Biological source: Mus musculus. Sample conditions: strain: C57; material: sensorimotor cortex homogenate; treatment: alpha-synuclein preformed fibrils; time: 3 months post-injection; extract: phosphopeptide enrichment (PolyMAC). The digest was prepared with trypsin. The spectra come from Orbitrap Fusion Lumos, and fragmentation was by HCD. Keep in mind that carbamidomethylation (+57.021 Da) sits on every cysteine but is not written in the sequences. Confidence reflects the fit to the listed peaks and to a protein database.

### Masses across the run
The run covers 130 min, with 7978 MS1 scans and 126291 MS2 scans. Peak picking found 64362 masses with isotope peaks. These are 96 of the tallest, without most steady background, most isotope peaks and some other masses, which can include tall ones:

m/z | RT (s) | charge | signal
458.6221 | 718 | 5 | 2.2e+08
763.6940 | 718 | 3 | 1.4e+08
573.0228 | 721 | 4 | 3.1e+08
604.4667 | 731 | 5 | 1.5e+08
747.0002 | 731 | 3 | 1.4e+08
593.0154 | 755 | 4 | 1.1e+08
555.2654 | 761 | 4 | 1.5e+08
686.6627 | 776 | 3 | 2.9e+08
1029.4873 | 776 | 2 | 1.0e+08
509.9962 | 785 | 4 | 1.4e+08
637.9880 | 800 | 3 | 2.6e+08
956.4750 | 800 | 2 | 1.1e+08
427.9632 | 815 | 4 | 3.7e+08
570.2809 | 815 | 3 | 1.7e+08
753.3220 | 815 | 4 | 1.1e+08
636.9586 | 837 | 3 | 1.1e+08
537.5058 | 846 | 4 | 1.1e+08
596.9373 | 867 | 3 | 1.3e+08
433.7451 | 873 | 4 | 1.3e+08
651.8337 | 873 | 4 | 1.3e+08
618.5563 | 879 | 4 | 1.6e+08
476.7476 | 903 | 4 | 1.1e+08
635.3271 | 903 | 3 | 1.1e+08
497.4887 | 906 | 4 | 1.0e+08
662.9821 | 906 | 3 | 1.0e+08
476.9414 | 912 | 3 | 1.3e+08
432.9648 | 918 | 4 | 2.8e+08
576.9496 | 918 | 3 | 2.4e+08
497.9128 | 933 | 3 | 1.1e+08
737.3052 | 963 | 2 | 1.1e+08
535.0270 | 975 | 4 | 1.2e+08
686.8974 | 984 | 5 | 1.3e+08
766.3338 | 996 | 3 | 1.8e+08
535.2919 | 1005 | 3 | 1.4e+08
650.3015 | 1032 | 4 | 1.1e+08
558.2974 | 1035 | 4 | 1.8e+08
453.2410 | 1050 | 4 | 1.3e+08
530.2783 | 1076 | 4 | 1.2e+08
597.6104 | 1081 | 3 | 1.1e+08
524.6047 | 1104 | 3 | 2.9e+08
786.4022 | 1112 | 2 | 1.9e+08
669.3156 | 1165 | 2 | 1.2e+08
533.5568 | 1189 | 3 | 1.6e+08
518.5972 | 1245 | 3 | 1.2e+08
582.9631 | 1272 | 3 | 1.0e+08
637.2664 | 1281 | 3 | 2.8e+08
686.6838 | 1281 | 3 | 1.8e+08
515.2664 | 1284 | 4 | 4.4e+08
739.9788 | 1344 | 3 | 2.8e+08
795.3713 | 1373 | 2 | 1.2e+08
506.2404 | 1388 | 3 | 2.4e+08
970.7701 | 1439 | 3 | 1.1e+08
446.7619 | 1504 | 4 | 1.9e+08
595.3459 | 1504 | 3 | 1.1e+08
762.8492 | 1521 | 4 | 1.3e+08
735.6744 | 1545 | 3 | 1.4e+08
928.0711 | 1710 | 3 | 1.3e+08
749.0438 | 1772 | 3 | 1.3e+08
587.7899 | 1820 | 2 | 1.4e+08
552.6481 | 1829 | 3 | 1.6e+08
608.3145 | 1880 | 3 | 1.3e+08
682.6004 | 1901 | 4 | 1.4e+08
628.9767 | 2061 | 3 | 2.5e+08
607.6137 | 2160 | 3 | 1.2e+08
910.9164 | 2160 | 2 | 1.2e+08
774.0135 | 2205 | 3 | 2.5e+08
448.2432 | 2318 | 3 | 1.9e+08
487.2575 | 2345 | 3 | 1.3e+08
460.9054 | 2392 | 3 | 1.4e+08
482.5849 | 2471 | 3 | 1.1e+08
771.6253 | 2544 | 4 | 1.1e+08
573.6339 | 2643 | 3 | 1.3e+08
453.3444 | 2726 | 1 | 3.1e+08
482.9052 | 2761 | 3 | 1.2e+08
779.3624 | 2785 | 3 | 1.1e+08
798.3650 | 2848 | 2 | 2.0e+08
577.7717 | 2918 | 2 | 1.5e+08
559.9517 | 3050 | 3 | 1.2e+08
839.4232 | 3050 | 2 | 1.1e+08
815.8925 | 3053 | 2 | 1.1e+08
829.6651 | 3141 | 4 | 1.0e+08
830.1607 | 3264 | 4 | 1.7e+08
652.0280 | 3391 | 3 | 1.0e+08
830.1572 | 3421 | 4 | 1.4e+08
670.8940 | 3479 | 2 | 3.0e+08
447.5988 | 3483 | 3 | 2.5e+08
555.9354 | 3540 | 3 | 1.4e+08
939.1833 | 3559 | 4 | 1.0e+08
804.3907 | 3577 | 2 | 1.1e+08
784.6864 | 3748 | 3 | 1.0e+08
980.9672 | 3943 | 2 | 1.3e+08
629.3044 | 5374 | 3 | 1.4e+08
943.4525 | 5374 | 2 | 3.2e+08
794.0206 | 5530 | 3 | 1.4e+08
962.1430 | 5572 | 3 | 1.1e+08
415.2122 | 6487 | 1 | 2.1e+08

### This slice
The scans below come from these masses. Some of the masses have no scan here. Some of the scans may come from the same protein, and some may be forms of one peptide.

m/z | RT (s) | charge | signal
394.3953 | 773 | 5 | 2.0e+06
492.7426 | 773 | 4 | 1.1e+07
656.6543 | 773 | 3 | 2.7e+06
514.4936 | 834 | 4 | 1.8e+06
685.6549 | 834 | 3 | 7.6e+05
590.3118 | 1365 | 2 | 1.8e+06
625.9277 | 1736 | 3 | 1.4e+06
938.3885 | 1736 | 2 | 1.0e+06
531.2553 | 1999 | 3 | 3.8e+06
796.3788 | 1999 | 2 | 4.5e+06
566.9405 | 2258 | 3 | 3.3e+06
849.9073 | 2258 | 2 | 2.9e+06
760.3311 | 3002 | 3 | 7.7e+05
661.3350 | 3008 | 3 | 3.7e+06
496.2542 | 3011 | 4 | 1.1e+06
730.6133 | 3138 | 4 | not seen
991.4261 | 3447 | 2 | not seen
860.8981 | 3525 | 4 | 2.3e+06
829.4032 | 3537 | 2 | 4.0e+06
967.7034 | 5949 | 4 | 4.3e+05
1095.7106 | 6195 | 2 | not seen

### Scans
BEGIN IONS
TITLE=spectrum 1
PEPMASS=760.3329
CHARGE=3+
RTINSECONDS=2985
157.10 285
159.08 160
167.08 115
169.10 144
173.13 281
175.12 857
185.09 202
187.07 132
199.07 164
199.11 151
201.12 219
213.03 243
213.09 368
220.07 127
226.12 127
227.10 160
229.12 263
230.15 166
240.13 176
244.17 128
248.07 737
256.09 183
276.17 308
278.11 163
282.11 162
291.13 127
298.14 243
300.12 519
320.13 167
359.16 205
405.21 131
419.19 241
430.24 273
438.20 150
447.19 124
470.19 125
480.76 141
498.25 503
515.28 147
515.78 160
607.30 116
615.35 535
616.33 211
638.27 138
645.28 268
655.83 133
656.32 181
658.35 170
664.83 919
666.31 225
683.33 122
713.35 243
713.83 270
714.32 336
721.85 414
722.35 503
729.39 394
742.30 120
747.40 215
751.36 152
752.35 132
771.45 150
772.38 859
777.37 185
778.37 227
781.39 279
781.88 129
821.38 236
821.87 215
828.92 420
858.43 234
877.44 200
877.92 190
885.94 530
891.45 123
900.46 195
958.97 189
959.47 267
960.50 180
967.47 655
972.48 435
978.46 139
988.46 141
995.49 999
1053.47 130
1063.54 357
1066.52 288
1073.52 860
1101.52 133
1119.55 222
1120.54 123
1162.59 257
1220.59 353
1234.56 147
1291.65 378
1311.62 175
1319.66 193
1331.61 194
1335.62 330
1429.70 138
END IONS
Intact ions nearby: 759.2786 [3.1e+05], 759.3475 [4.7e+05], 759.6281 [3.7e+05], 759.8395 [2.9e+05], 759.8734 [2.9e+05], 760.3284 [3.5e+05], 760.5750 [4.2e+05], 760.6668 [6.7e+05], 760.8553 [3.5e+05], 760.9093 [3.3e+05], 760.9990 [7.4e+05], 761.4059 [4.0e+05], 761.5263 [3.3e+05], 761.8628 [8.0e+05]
Putative peptide: SCYNLTNPSDS(ph)GRGSSLLDR
Match confidence: 0.40
Could also be: SCYNLTNPSDSGRGSS(ph)LLDR, probability 0.35; SCYNLTNPSDSGRGS(ph)SLLDR, probability 0.15; SCYNLTNPS(ph)DSGRGSSLLDR, probability 0.05
The fragments leave the site open.
Annotation, taking the likeliest candidate: y13-H3PO4++ 664.83 | y15-H3PO4++ 772.38 | y1 175.12 | b2 248.07 | y18-H3PO4++ 967.47 | y17-H3PO4++ 885.94 | int. PSD 300.12 | y14-H3PO4++ isotope 722.35 | y16-H3PO4++ 828.92 | y14-H3PO4++ 721.85 | y7-H2O 729.39 | y13++ isotope 714.32 | y13++ 713.83 | y7 747.40 | int. PSD-H2O 282.11 | y10-H3PO4++ isotope 515.78 | y10-H3PO4++ 515.28 | y9++ 480.76 | a2 220.07

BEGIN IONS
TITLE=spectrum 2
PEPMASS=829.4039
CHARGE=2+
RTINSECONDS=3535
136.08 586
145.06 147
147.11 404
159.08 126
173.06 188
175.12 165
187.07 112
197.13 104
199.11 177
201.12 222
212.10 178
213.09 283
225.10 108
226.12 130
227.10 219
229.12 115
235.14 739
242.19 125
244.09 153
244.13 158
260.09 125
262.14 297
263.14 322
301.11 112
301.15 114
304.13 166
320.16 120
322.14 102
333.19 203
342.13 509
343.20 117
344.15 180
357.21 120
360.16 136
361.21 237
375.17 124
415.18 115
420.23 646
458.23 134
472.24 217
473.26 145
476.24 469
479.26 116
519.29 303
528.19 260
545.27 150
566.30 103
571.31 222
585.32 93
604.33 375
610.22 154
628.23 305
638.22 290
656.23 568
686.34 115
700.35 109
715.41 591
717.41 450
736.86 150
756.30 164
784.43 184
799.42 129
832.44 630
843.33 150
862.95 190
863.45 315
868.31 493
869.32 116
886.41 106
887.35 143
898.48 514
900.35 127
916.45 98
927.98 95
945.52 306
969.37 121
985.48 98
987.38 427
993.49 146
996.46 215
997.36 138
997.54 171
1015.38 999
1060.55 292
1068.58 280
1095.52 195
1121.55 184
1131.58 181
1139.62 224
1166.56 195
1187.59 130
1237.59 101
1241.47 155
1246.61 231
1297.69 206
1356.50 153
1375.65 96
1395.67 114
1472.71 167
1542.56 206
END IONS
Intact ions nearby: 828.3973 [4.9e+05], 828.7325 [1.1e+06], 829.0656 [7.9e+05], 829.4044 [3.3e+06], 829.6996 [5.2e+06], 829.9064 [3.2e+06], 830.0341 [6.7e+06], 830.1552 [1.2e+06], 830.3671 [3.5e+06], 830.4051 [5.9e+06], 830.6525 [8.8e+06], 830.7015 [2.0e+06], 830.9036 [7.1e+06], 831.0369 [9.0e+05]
Putative peptide: VYGTAAVNS(ph)PVVSWK
Match confidence: 0.99
Could also be: none
Annotation: a2 235.14 | y3 420.23 | y6 715.41 | immonium Y 136.08 | y8-H3PO4 898.48 | y1 147.11 | b2 263.14 | y4 519.29 | y10-H3PO4 1068.58 | y11-H3PO4 1139.62 | y8 996.46 | y13-H3PO4 1297.69 | y2 333.19 | y9 1095.52 | y10 1166.56 | y7-H3PO4 784.43 | y9-H3PO4 997.54 | int. YGT-H2O 304.13 | int. TAA 244.13 | b6-H2O 545.27 | int. TAA-H2O 226.12 | b3 320.16 | int. TAAV 343.20 | y13 1395.67 | int. GTAA 301.15 | int. YGT 322.14 | y11 1237.59

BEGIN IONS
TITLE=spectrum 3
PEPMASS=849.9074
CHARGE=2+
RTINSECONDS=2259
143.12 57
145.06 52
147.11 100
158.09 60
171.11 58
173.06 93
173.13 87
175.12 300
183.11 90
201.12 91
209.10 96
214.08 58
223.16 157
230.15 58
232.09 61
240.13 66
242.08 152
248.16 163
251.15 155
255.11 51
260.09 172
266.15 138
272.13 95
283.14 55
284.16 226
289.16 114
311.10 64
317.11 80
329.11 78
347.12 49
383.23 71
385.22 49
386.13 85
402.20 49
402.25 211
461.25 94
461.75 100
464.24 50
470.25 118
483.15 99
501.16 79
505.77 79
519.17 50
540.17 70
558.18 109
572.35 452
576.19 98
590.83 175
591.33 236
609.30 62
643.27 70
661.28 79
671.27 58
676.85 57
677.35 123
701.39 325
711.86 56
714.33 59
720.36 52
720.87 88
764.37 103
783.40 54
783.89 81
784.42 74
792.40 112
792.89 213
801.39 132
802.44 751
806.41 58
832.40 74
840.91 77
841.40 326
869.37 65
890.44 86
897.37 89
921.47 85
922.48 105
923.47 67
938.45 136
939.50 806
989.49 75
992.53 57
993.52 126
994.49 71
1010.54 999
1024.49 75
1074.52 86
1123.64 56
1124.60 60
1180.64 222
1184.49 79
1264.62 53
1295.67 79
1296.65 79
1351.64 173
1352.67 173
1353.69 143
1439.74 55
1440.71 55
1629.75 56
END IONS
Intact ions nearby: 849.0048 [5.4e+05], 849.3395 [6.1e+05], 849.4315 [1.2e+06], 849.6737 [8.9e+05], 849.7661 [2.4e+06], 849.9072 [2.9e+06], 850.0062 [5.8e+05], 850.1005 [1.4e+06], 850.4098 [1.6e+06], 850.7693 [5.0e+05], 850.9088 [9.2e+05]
Putative peptide: N(deam)GSSGDGIAHTEGILNR
Match confidence: 0.99
Could also be: none
Annotation: y9 1010.54 | y8 939.50 | y7 802.44 | y5 572.35 | parent-NH3++ 841.40 | y6 701.39 | y1 175.12 | y11++ isotope 591.33 | y11 1180.64 | y16++ isotope 792.89 | y3 402.25 | y11++ 590.83 | b3 260.09 | b3-H2O 242.08 | y9-NH3 993.52 | y8++ 470.25 | y2 289.16 | y16++ 792.40 | b7-H2O 558.18 | y8-NH3 922.48 | y8-H2O++ isotope 461.75 | b7 576.19 | int. AH 209.10 | y2-NH3 272.13 | y8-H2O++ 461.25 | b2 173.06 | b10 897.37 | y14++ isotope 720.87 | b5-H2O 386.13 | y16-NH3++ 783.89 | int. SGDG 317.11 | y9++ 505.77 | b13 1184.49 | b6-H2O 501.16 | y12 1295.67 | b4-H2O 329.11 | parent-H2O++ 840.91 | a3 232.09 | y1-NH3 158.09 | b8-H2O 671.27 | int. GI 171.11 | y9-H2O 992.53 | y13++ 676.85 | int. GI-CO 143.12 | y14-NH3++ 711.86 | y10 1123.64 | y14 1439.74 | y16-H2O++ 783.40 | a2 145.06 | y14++ 720.36 | b6 519.17 | y3-NH3 385.22 | b4 347.12

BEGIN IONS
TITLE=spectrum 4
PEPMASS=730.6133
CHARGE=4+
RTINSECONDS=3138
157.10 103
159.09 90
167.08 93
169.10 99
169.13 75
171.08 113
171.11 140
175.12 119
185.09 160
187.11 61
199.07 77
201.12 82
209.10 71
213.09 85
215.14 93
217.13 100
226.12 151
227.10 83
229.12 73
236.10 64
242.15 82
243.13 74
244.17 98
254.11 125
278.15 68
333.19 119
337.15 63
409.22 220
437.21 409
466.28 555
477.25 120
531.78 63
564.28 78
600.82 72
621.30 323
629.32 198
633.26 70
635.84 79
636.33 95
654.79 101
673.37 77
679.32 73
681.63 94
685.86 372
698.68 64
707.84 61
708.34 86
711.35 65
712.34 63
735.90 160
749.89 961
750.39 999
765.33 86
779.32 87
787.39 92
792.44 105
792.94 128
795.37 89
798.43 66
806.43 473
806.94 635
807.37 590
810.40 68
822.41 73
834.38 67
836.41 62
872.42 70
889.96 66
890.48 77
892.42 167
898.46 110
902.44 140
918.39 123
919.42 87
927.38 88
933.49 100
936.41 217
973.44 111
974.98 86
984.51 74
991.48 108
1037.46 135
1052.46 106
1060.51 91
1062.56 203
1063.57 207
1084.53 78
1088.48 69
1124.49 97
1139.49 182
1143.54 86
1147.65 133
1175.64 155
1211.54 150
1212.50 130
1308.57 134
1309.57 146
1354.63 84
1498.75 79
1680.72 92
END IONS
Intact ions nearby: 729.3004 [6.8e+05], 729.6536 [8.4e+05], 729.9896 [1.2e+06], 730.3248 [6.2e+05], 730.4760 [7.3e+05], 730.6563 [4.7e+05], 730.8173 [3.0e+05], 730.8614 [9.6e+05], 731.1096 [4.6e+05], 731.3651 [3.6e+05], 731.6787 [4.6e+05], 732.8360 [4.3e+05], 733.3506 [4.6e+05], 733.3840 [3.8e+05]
Putative peptide: VEAHPENNRPIIQIPSSTEGEGSGSWK
Match confidence: 0.99
Could also be: none
Annotation: b13++ isotope 750.39 | b13++ 749.89 | b14++ isotope 806.94 | y8 807.37 | b14++ 806.43 | b4 437.21 | b12++ 685.86 | y6 621.30 | a4 409.22 | y9 936.41 | b11++ 629.32 | y13 isotope 1309.57 | y10 1037.46 | y13 1308.57 | y9-H2O 918.39 | y4 477.25 | y2 333.19 | y13++ 654.79 | b17-NH3++ 933.49 | y11 1124.49 | immonium W 159.09 | int. PENNRP 708.34 | a2 201.12 | y5 564.28 | b2 229.12 | b16-NH3++ 889.96

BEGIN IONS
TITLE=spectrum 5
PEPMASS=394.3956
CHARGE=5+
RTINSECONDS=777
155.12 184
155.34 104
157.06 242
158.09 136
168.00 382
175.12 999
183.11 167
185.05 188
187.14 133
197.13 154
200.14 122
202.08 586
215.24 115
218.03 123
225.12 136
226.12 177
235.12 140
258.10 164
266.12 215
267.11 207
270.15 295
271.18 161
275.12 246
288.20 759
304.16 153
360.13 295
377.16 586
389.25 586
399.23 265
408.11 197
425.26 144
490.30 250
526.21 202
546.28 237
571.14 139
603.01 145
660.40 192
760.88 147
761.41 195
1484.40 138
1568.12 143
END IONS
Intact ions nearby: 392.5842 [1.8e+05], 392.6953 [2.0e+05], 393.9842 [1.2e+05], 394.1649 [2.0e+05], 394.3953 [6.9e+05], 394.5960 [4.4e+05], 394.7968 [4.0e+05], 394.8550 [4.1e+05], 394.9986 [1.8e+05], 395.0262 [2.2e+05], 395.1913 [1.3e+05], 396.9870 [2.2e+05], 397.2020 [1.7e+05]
Putative peptide: SNIDSNEHHHHGITTIR
Match confidence: 0.90
Could also be: none
Annotation: y1 175.12 | y2 288.20 | b2 202.08 | y3 389.25 | y7++ 399.23 | y4 490.30 | int. HH 275.12 | int. EH 267.11 | y6 660.40 | b2-NH3 185.05 | y2-NH3 271.18 | y13-H2O++ 760.88 | y1-NH3 158.09

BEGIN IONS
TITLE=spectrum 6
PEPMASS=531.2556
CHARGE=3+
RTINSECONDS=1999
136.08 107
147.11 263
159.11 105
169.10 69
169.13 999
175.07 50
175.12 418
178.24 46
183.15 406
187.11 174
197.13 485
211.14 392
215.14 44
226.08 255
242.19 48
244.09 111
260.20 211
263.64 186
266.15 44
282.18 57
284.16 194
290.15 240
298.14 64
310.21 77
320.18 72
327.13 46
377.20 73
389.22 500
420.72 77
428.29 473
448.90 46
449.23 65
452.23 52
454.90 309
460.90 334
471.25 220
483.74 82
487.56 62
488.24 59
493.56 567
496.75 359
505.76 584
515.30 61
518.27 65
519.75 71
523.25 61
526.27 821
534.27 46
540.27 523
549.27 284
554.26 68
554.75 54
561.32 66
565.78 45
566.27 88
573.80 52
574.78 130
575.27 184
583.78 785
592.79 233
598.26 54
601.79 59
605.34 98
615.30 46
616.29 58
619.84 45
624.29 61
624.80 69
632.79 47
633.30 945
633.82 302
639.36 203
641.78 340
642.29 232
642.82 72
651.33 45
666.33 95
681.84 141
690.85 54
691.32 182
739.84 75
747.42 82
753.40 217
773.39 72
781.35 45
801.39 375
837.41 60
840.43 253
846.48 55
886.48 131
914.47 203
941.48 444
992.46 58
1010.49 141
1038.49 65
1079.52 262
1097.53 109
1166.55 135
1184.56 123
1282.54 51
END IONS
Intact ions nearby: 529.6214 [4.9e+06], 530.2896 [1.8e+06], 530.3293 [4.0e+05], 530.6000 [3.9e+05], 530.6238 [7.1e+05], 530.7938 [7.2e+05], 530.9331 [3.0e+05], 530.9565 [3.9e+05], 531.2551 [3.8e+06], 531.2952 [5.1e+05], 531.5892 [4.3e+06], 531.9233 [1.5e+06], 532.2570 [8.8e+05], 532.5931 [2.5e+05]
Putative peptide: LPVSSS(ph)TSNLHVDR
Match confidence: 0.98
Could also be: none
Annotation: y4 526.27 | y9-H3PO4++ 505.76 | y13+++ 493.56 | y3 389.22 | y8 941.48 | y1 175.12 | a2 183.15 | b2 211.14 | y11++ 641.78 | y10-H3PO4++ 549.27 | y7 840.43 | y2 290.15 | y11-H3PO4++ 592.79 | y8++ 471.25 | y6 753.40 | y5 639.36 | int. PVS 284.16 | y4++ 263.64 | y12++ 691.32 | y9-H3PO4 1010.49 | y11-H3PO4 1184.56 | y10-H3PO4 1097.53 | y7++ 420.72 | b3 310.21 | y13++ 739.84 | y6++ 377.20 | y5++ 320.18 | y13-H3PO4++ 690.85 | y9++ 554.75 | y10++ 598.26 | y11 1282.54 | int. PVS-H2O 266.15
Probable co-eluting peptide: DVFRDPALK (2+, m/z 530.79): y1 147.11 | y2 260.20 | y4 428.29 | b4 518.27 | b5 633.30 | b7 801.39 | b8 914.47

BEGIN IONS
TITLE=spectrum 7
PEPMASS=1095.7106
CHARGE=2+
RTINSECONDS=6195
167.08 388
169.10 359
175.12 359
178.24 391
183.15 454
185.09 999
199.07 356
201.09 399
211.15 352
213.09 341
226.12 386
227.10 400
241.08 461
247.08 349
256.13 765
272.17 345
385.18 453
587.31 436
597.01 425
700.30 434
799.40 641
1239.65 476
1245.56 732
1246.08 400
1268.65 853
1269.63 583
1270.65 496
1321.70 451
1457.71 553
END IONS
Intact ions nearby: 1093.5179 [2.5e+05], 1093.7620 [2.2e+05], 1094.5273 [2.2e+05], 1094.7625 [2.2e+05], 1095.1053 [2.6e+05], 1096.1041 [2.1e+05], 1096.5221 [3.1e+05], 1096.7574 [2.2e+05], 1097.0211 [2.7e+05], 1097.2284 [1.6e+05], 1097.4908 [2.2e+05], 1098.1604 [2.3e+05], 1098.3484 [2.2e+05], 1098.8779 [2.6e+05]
Putative peptide: no peptide assigned

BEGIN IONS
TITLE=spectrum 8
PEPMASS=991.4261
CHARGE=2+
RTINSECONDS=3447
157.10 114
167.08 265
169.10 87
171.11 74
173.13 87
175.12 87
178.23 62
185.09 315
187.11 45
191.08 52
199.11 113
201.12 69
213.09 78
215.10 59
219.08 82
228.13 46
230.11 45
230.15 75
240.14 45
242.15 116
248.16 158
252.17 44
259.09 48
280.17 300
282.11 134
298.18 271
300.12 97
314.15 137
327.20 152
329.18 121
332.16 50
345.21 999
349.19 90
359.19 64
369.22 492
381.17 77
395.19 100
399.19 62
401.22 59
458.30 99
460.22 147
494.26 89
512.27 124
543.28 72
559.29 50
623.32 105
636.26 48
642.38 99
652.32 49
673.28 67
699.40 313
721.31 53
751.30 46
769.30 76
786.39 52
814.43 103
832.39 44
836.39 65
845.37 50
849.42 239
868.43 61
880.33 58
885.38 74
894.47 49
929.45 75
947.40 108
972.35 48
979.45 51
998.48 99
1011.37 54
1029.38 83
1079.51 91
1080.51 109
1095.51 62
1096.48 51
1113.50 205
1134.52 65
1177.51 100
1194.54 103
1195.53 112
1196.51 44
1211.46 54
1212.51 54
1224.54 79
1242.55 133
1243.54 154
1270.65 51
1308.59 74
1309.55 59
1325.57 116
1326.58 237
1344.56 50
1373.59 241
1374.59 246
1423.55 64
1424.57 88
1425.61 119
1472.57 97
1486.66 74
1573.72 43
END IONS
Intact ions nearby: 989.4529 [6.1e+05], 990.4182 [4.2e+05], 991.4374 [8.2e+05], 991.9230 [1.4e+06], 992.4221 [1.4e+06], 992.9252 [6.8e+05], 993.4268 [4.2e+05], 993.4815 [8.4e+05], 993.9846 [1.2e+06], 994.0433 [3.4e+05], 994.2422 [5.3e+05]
Putative peptide: MSLQVMDTEPEGQS(ph)PPR
Match confidence: 0.99
Could also be: none
Annotation: y3 369.22 | y8-H3PO4 849.42 | b11-H2O 1243.54 | b4 460.22 | b3-H2O 314.15 | int. SLQ 329.18 | y12-H3PO4 1325.57 | y10-H3PO4 isotope 1080.51 | y8 947.40 | y6-H3PO4 623.32 | y11-H3PO4 1194.54 | y10-H3PO4 1079.51 | y1 175.12 | b2 219.08 | y12 1423.55 | y6 721.31 | a2 191.08 | b5 559.29 | b3 332.16

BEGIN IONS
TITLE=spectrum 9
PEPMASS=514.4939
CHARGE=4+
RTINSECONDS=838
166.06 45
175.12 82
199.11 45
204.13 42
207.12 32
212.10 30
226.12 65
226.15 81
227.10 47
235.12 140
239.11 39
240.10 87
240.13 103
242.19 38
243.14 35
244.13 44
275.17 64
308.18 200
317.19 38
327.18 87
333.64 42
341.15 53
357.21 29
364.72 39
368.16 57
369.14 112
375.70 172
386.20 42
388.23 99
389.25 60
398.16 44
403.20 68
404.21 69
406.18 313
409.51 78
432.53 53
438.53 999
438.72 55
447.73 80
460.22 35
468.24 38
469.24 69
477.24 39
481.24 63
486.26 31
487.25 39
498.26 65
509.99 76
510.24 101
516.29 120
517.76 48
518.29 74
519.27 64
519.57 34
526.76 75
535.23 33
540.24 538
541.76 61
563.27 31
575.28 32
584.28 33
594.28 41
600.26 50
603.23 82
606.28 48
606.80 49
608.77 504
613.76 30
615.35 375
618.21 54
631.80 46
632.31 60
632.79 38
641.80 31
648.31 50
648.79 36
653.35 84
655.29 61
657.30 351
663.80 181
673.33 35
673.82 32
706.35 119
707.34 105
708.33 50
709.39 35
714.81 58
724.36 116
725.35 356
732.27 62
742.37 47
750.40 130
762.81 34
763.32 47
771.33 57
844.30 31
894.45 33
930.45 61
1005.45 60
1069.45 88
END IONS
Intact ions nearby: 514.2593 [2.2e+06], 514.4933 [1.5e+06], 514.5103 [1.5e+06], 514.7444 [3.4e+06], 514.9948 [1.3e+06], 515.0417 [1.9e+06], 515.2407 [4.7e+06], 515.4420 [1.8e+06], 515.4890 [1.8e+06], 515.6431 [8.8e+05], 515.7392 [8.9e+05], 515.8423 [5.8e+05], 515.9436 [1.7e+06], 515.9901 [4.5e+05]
Putative peptide: QQELKDPHCRDEMAAAR
Match confidence: 0.99
Could also be: none
Annotation: y11+++ 438.53 | y9++ 540.24 | y10++ 608.77 | b6-NH3 725.35 | y11++ 657.30 | y10+++ 406.18 | int. PH 235.12 | b6-H2O 724.36 | b3-NH3 369.14 | parent-H2O++++ isotope 510.24 | y4 388.23 | b2-NH3 240.10 | y1 175.12 | parent-H2O++++ 509.99 | y5 519.27 | b4-H2O 481.24 | y12++ 714.81 | b3-H2O 368.16 | y6 648.31 | y10-NH3++ 600.26 | b6 742.37 | b2-H2O 239.11 | y3 317.19 | int. LK 242.19 | y11-NH3++ 648.79 | y8++ 460.22 | y13+++ 519.57 | int. PH-CO 207.12 | int. ELKD 486.26 | int. LKD 357.21
Probable co-eluting peptide: KDEDDENGPKPNSDLEAGK (4+, m/z 515.24): y2 204.13 | b2 244.13 | y3 275.17 | y4 404.21 | b5 603.23 | b6 732.27 | y9 930.45

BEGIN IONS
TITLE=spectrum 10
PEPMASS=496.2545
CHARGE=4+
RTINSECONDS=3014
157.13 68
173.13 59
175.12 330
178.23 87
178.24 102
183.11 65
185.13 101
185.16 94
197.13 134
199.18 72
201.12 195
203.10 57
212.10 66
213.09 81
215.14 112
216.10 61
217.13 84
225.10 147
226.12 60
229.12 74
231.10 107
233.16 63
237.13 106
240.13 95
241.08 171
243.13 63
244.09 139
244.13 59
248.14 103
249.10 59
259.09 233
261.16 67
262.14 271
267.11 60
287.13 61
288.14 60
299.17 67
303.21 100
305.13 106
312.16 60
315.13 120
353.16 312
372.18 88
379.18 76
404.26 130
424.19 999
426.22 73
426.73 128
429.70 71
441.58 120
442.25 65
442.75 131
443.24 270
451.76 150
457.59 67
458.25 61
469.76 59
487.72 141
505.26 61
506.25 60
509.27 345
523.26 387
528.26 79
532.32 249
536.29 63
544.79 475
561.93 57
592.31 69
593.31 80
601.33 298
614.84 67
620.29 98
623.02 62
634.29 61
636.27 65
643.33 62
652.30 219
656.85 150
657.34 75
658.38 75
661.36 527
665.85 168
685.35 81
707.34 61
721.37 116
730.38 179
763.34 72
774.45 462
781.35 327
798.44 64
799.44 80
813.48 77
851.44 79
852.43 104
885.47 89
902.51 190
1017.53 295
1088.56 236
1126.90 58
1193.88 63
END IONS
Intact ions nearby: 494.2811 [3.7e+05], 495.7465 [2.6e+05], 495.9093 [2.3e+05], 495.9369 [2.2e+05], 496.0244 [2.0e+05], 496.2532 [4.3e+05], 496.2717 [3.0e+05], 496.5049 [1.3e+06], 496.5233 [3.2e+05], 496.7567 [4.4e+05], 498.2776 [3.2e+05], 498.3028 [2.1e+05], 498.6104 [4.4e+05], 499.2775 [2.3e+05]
Putative peptide: HSQAVEELADQLEQTKR
Match confidence: 0.99
Could also be: none
Annotation: b4 424.19 | y5 661.36 | y9++ 544.79 | y6 774.45 | b5 523.26 | y8++ 509.27 | y1 175.12 | b7 781.35 | b3 353.16 | y10++ 601.33 | y8 1017.53 | y7-NH3++ 443.24 | y4 532.32 | y9 1088.56 | int. EE 259.09 | b6 652.30 | int. VE-CO 201.12 | y7 902.51 | y12++ 730.38 | int. EE-H2O 241.08 | y11++ 665.85 | y7++ 451.76 | y11-H2O++ 656.85 | b2 225.10 | int. DQ 244.09 | y7-H2O++ 442.75 | y3 404.26 | int. ADQ 315.13 | y12-H2O++ 721.37 | int. EL-CO 215.14 | int. EE-CO 231.10 | int. LA 185.13 | y2 303.21 | y7-NH3 885.47 | y11-NH3++ 657.34 | int. VE 229.12 | b7-H2O 763.34 | int. LA-CO 157.13 | int. QAV 299.17 | int. EL 243.13 | int. SQ 216.10 | b6-H2O 634.29 | b5-H2O 505.26 | int. SQA 287.13

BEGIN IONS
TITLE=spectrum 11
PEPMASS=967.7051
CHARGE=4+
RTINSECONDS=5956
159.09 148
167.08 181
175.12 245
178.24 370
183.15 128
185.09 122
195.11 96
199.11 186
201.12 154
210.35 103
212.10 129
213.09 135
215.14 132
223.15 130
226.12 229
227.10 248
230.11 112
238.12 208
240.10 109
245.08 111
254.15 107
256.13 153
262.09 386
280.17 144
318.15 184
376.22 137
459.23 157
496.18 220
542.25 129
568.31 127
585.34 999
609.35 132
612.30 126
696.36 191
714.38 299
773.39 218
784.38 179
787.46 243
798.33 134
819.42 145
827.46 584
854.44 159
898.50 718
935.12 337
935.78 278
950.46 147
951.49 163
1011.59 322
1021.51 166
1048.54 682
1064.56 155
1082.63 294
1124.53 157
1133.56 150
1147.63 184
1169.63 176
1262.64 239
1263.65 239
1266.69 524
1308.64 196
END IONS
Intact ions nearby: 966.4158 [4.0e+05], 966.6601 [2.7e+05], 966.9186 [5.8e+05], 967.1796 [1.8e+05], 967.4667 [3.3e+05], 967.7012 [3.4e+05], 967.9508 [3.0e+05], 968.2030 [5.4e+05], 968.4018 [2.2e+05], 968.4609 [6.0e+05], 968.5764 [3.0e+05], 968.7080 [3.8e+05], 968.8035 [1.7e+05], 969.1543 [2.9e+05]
Putative peptide: TCFSPAS(ph)DGSDFTFLRPLS(ph)VQQPSALALEPEALR
Match confidence: 0.15
Could also be: TCFSPAS(ph)DGS(ph)DFTFLRPLSVQQPSALALEPEALR, probability 0.10; TCFSPASDGS(ph)DFTFLRPLS(ph)VQQPSALALEPEALR, probability 0.10; TCFS(ph)PASDGSDFTFLRPLS(ph)VQQPSALALEPEALR, probability 0.10
The fragments leave the site open.
Annotation, taking the likeliest candidate: y5 585.34 | y8 898.50 | y7 827.46 | y12 1266.69 | b2 262.09 | y9 1011.59 | y6 714.38 | y10 1082.63 | y1 175.12 | b4 496.18 | int. SPA-H2O 238.12 | y6-H2O 696.36 | y17++ 951.49 | int. SPA 256.13 | y5-NH3 568.31

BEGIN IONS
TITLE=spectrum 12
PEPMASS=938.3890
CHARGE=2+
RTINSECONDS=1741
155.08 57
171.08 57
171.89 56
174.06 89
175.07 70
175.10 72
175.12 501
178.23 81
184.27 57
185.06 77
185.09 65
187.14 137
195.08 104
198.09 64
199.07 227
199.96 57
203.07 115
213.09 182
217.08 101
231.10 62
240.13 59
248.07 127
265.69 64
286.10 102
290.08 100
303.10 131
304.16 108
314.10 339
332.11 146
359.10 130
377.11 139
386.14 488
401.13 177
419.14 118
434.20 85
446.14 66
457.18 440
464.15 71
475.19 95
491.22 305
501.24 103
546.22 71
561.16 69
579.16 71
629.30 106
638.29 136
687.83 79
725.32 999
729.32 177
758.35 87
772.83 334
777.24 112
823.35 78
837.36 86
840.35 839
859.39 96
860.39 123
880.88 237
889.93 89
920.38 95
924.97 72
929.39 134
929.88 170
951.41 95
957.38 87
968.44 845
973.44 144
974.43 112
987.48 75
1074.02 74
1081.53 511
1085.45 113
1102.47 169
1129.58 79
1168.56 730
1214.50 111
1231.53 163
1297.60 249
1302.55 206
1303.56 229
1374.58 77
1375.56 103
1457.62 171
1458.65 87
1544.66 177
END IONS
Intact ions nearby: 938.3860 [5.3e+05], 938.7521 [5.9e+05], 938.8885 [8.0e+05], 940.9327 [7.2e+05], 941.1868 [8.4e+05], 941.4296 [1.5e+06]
Putative peptide: DSESCESLKDSFGSGDR
Match confidence: 0.99
Could also be: none
Annotation: y7 725.32 | y9 968.44 | y8 840.35 | y11 1168.56 | y10 1081.53 | y1 175.12 | b3-H2O 314.10 | y14++ 772.83 | y5 491.22 | y12 1297.60 | y16++ 880.88 | int. SE-H2O 199.07 | y14 1544.66 | b4-H2O 401.13 | y13++ 729.32 | y13 1457.62 | parent-NH3++ 929.88 | b3 332.11 | int. ESC 377.11 | y6 638.29 | parent-H2O++ 929.39 | int. ESC-H2O 359.10 | int. SC 248.07 | b4 419.14 | b2 203.07 | b7-H2O 777.24 | int. SE 217.08 | int. CE 290.08 | y9-NH3 951.41 | y15++ 837.36 | y4 434.20 | b2-H2O 185.06 | b5 579.16 | a2 175.07 | b5-H2O 561.16

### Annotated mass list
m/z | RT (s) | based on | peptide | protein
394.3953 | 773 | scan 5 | SNIDSNEHHHHGITTIR | Plppr4
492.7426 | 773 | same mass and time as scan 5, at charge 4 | SNIDSNEHHHHGITTIR | Plppr4
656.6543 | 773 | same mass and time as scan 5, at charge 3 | SNIDSNEHHHHGITTIR | Plppr4
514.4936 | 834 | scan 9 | QQELKDPHCRDEMAAAR | Ctnna2
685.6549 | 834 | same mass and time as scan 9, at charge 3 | QQELKDPHCRDEMAAAR | Ctnna2
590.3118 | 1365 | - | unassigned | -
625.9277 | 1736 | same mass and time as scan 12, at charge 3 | DSESCESLKDSFGSGDR | Plppr4
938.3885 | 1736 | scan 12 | DSESCESLKDSFGSGDR | Plppr4
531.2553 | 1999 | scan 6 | LPVSSS(ph)TSNLHVDR | Ttc7b
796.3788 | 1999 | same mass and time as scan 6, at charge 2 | LPVSSS(ph)TSNLHVDR | Ttc7b
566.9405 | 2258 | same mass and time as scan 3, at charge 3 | N(deam)GSSGDGIAHTEGILNR | Plppr4
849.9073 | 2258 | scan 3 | N(deam)GSSGDGIAHTEGILNR | Plppr4
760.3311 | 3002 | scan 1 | SCYNLTNPSDS(ph)GRGSSLLDR (site uncertain) | Ttc7b
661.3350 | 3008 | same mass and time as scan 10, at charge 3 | HSQAVEELADQLEQTKR | Myh9
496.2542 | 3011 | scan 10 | HSQAVEELADQLEQTKR | Myh9
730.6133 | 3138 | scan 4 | VEAHPENNRPIIQIPSSTEGEGSGSWK | Plppr4
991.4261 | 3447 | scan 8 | MSLQVMDTEPEGQS(ph)PPR | Plppr4
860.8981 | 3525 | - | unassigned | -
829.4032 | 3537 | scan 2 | VYGTAAVNS(ph)PVVSWK | Ctnna2
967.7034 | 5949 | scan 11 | TCFSPAS(ph)DGSDFTFLRPLS(ph)VQQPSALALEPEALR (only a guess) | Pcdhgc5, if the peptide is right
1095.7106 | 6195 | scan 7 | unassigned | -

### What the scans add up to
- Scans 1 and 6: 2 peptides of Tetratricopeptide repeat protein 7B (Ttc7b, E9Q6P5). These scans cover residues 155-168 and 615-634 of its 843 residues.
- Scans 2 and 9: 2 peptides of Catenin alpha-2 (Ctnna2, Q61301). These scans cover residues 194-210 and 893-907 of its 953 residues.
- Scans 3, 4, 5, 8 and 12: 5 peptides of Phospholipid phosphatase-related protein type 4 (Plppr4, Q7TME0). These scans cover residues 363-379, 461-477, 625-651, 672-688 and 691-707 of its 766 residues.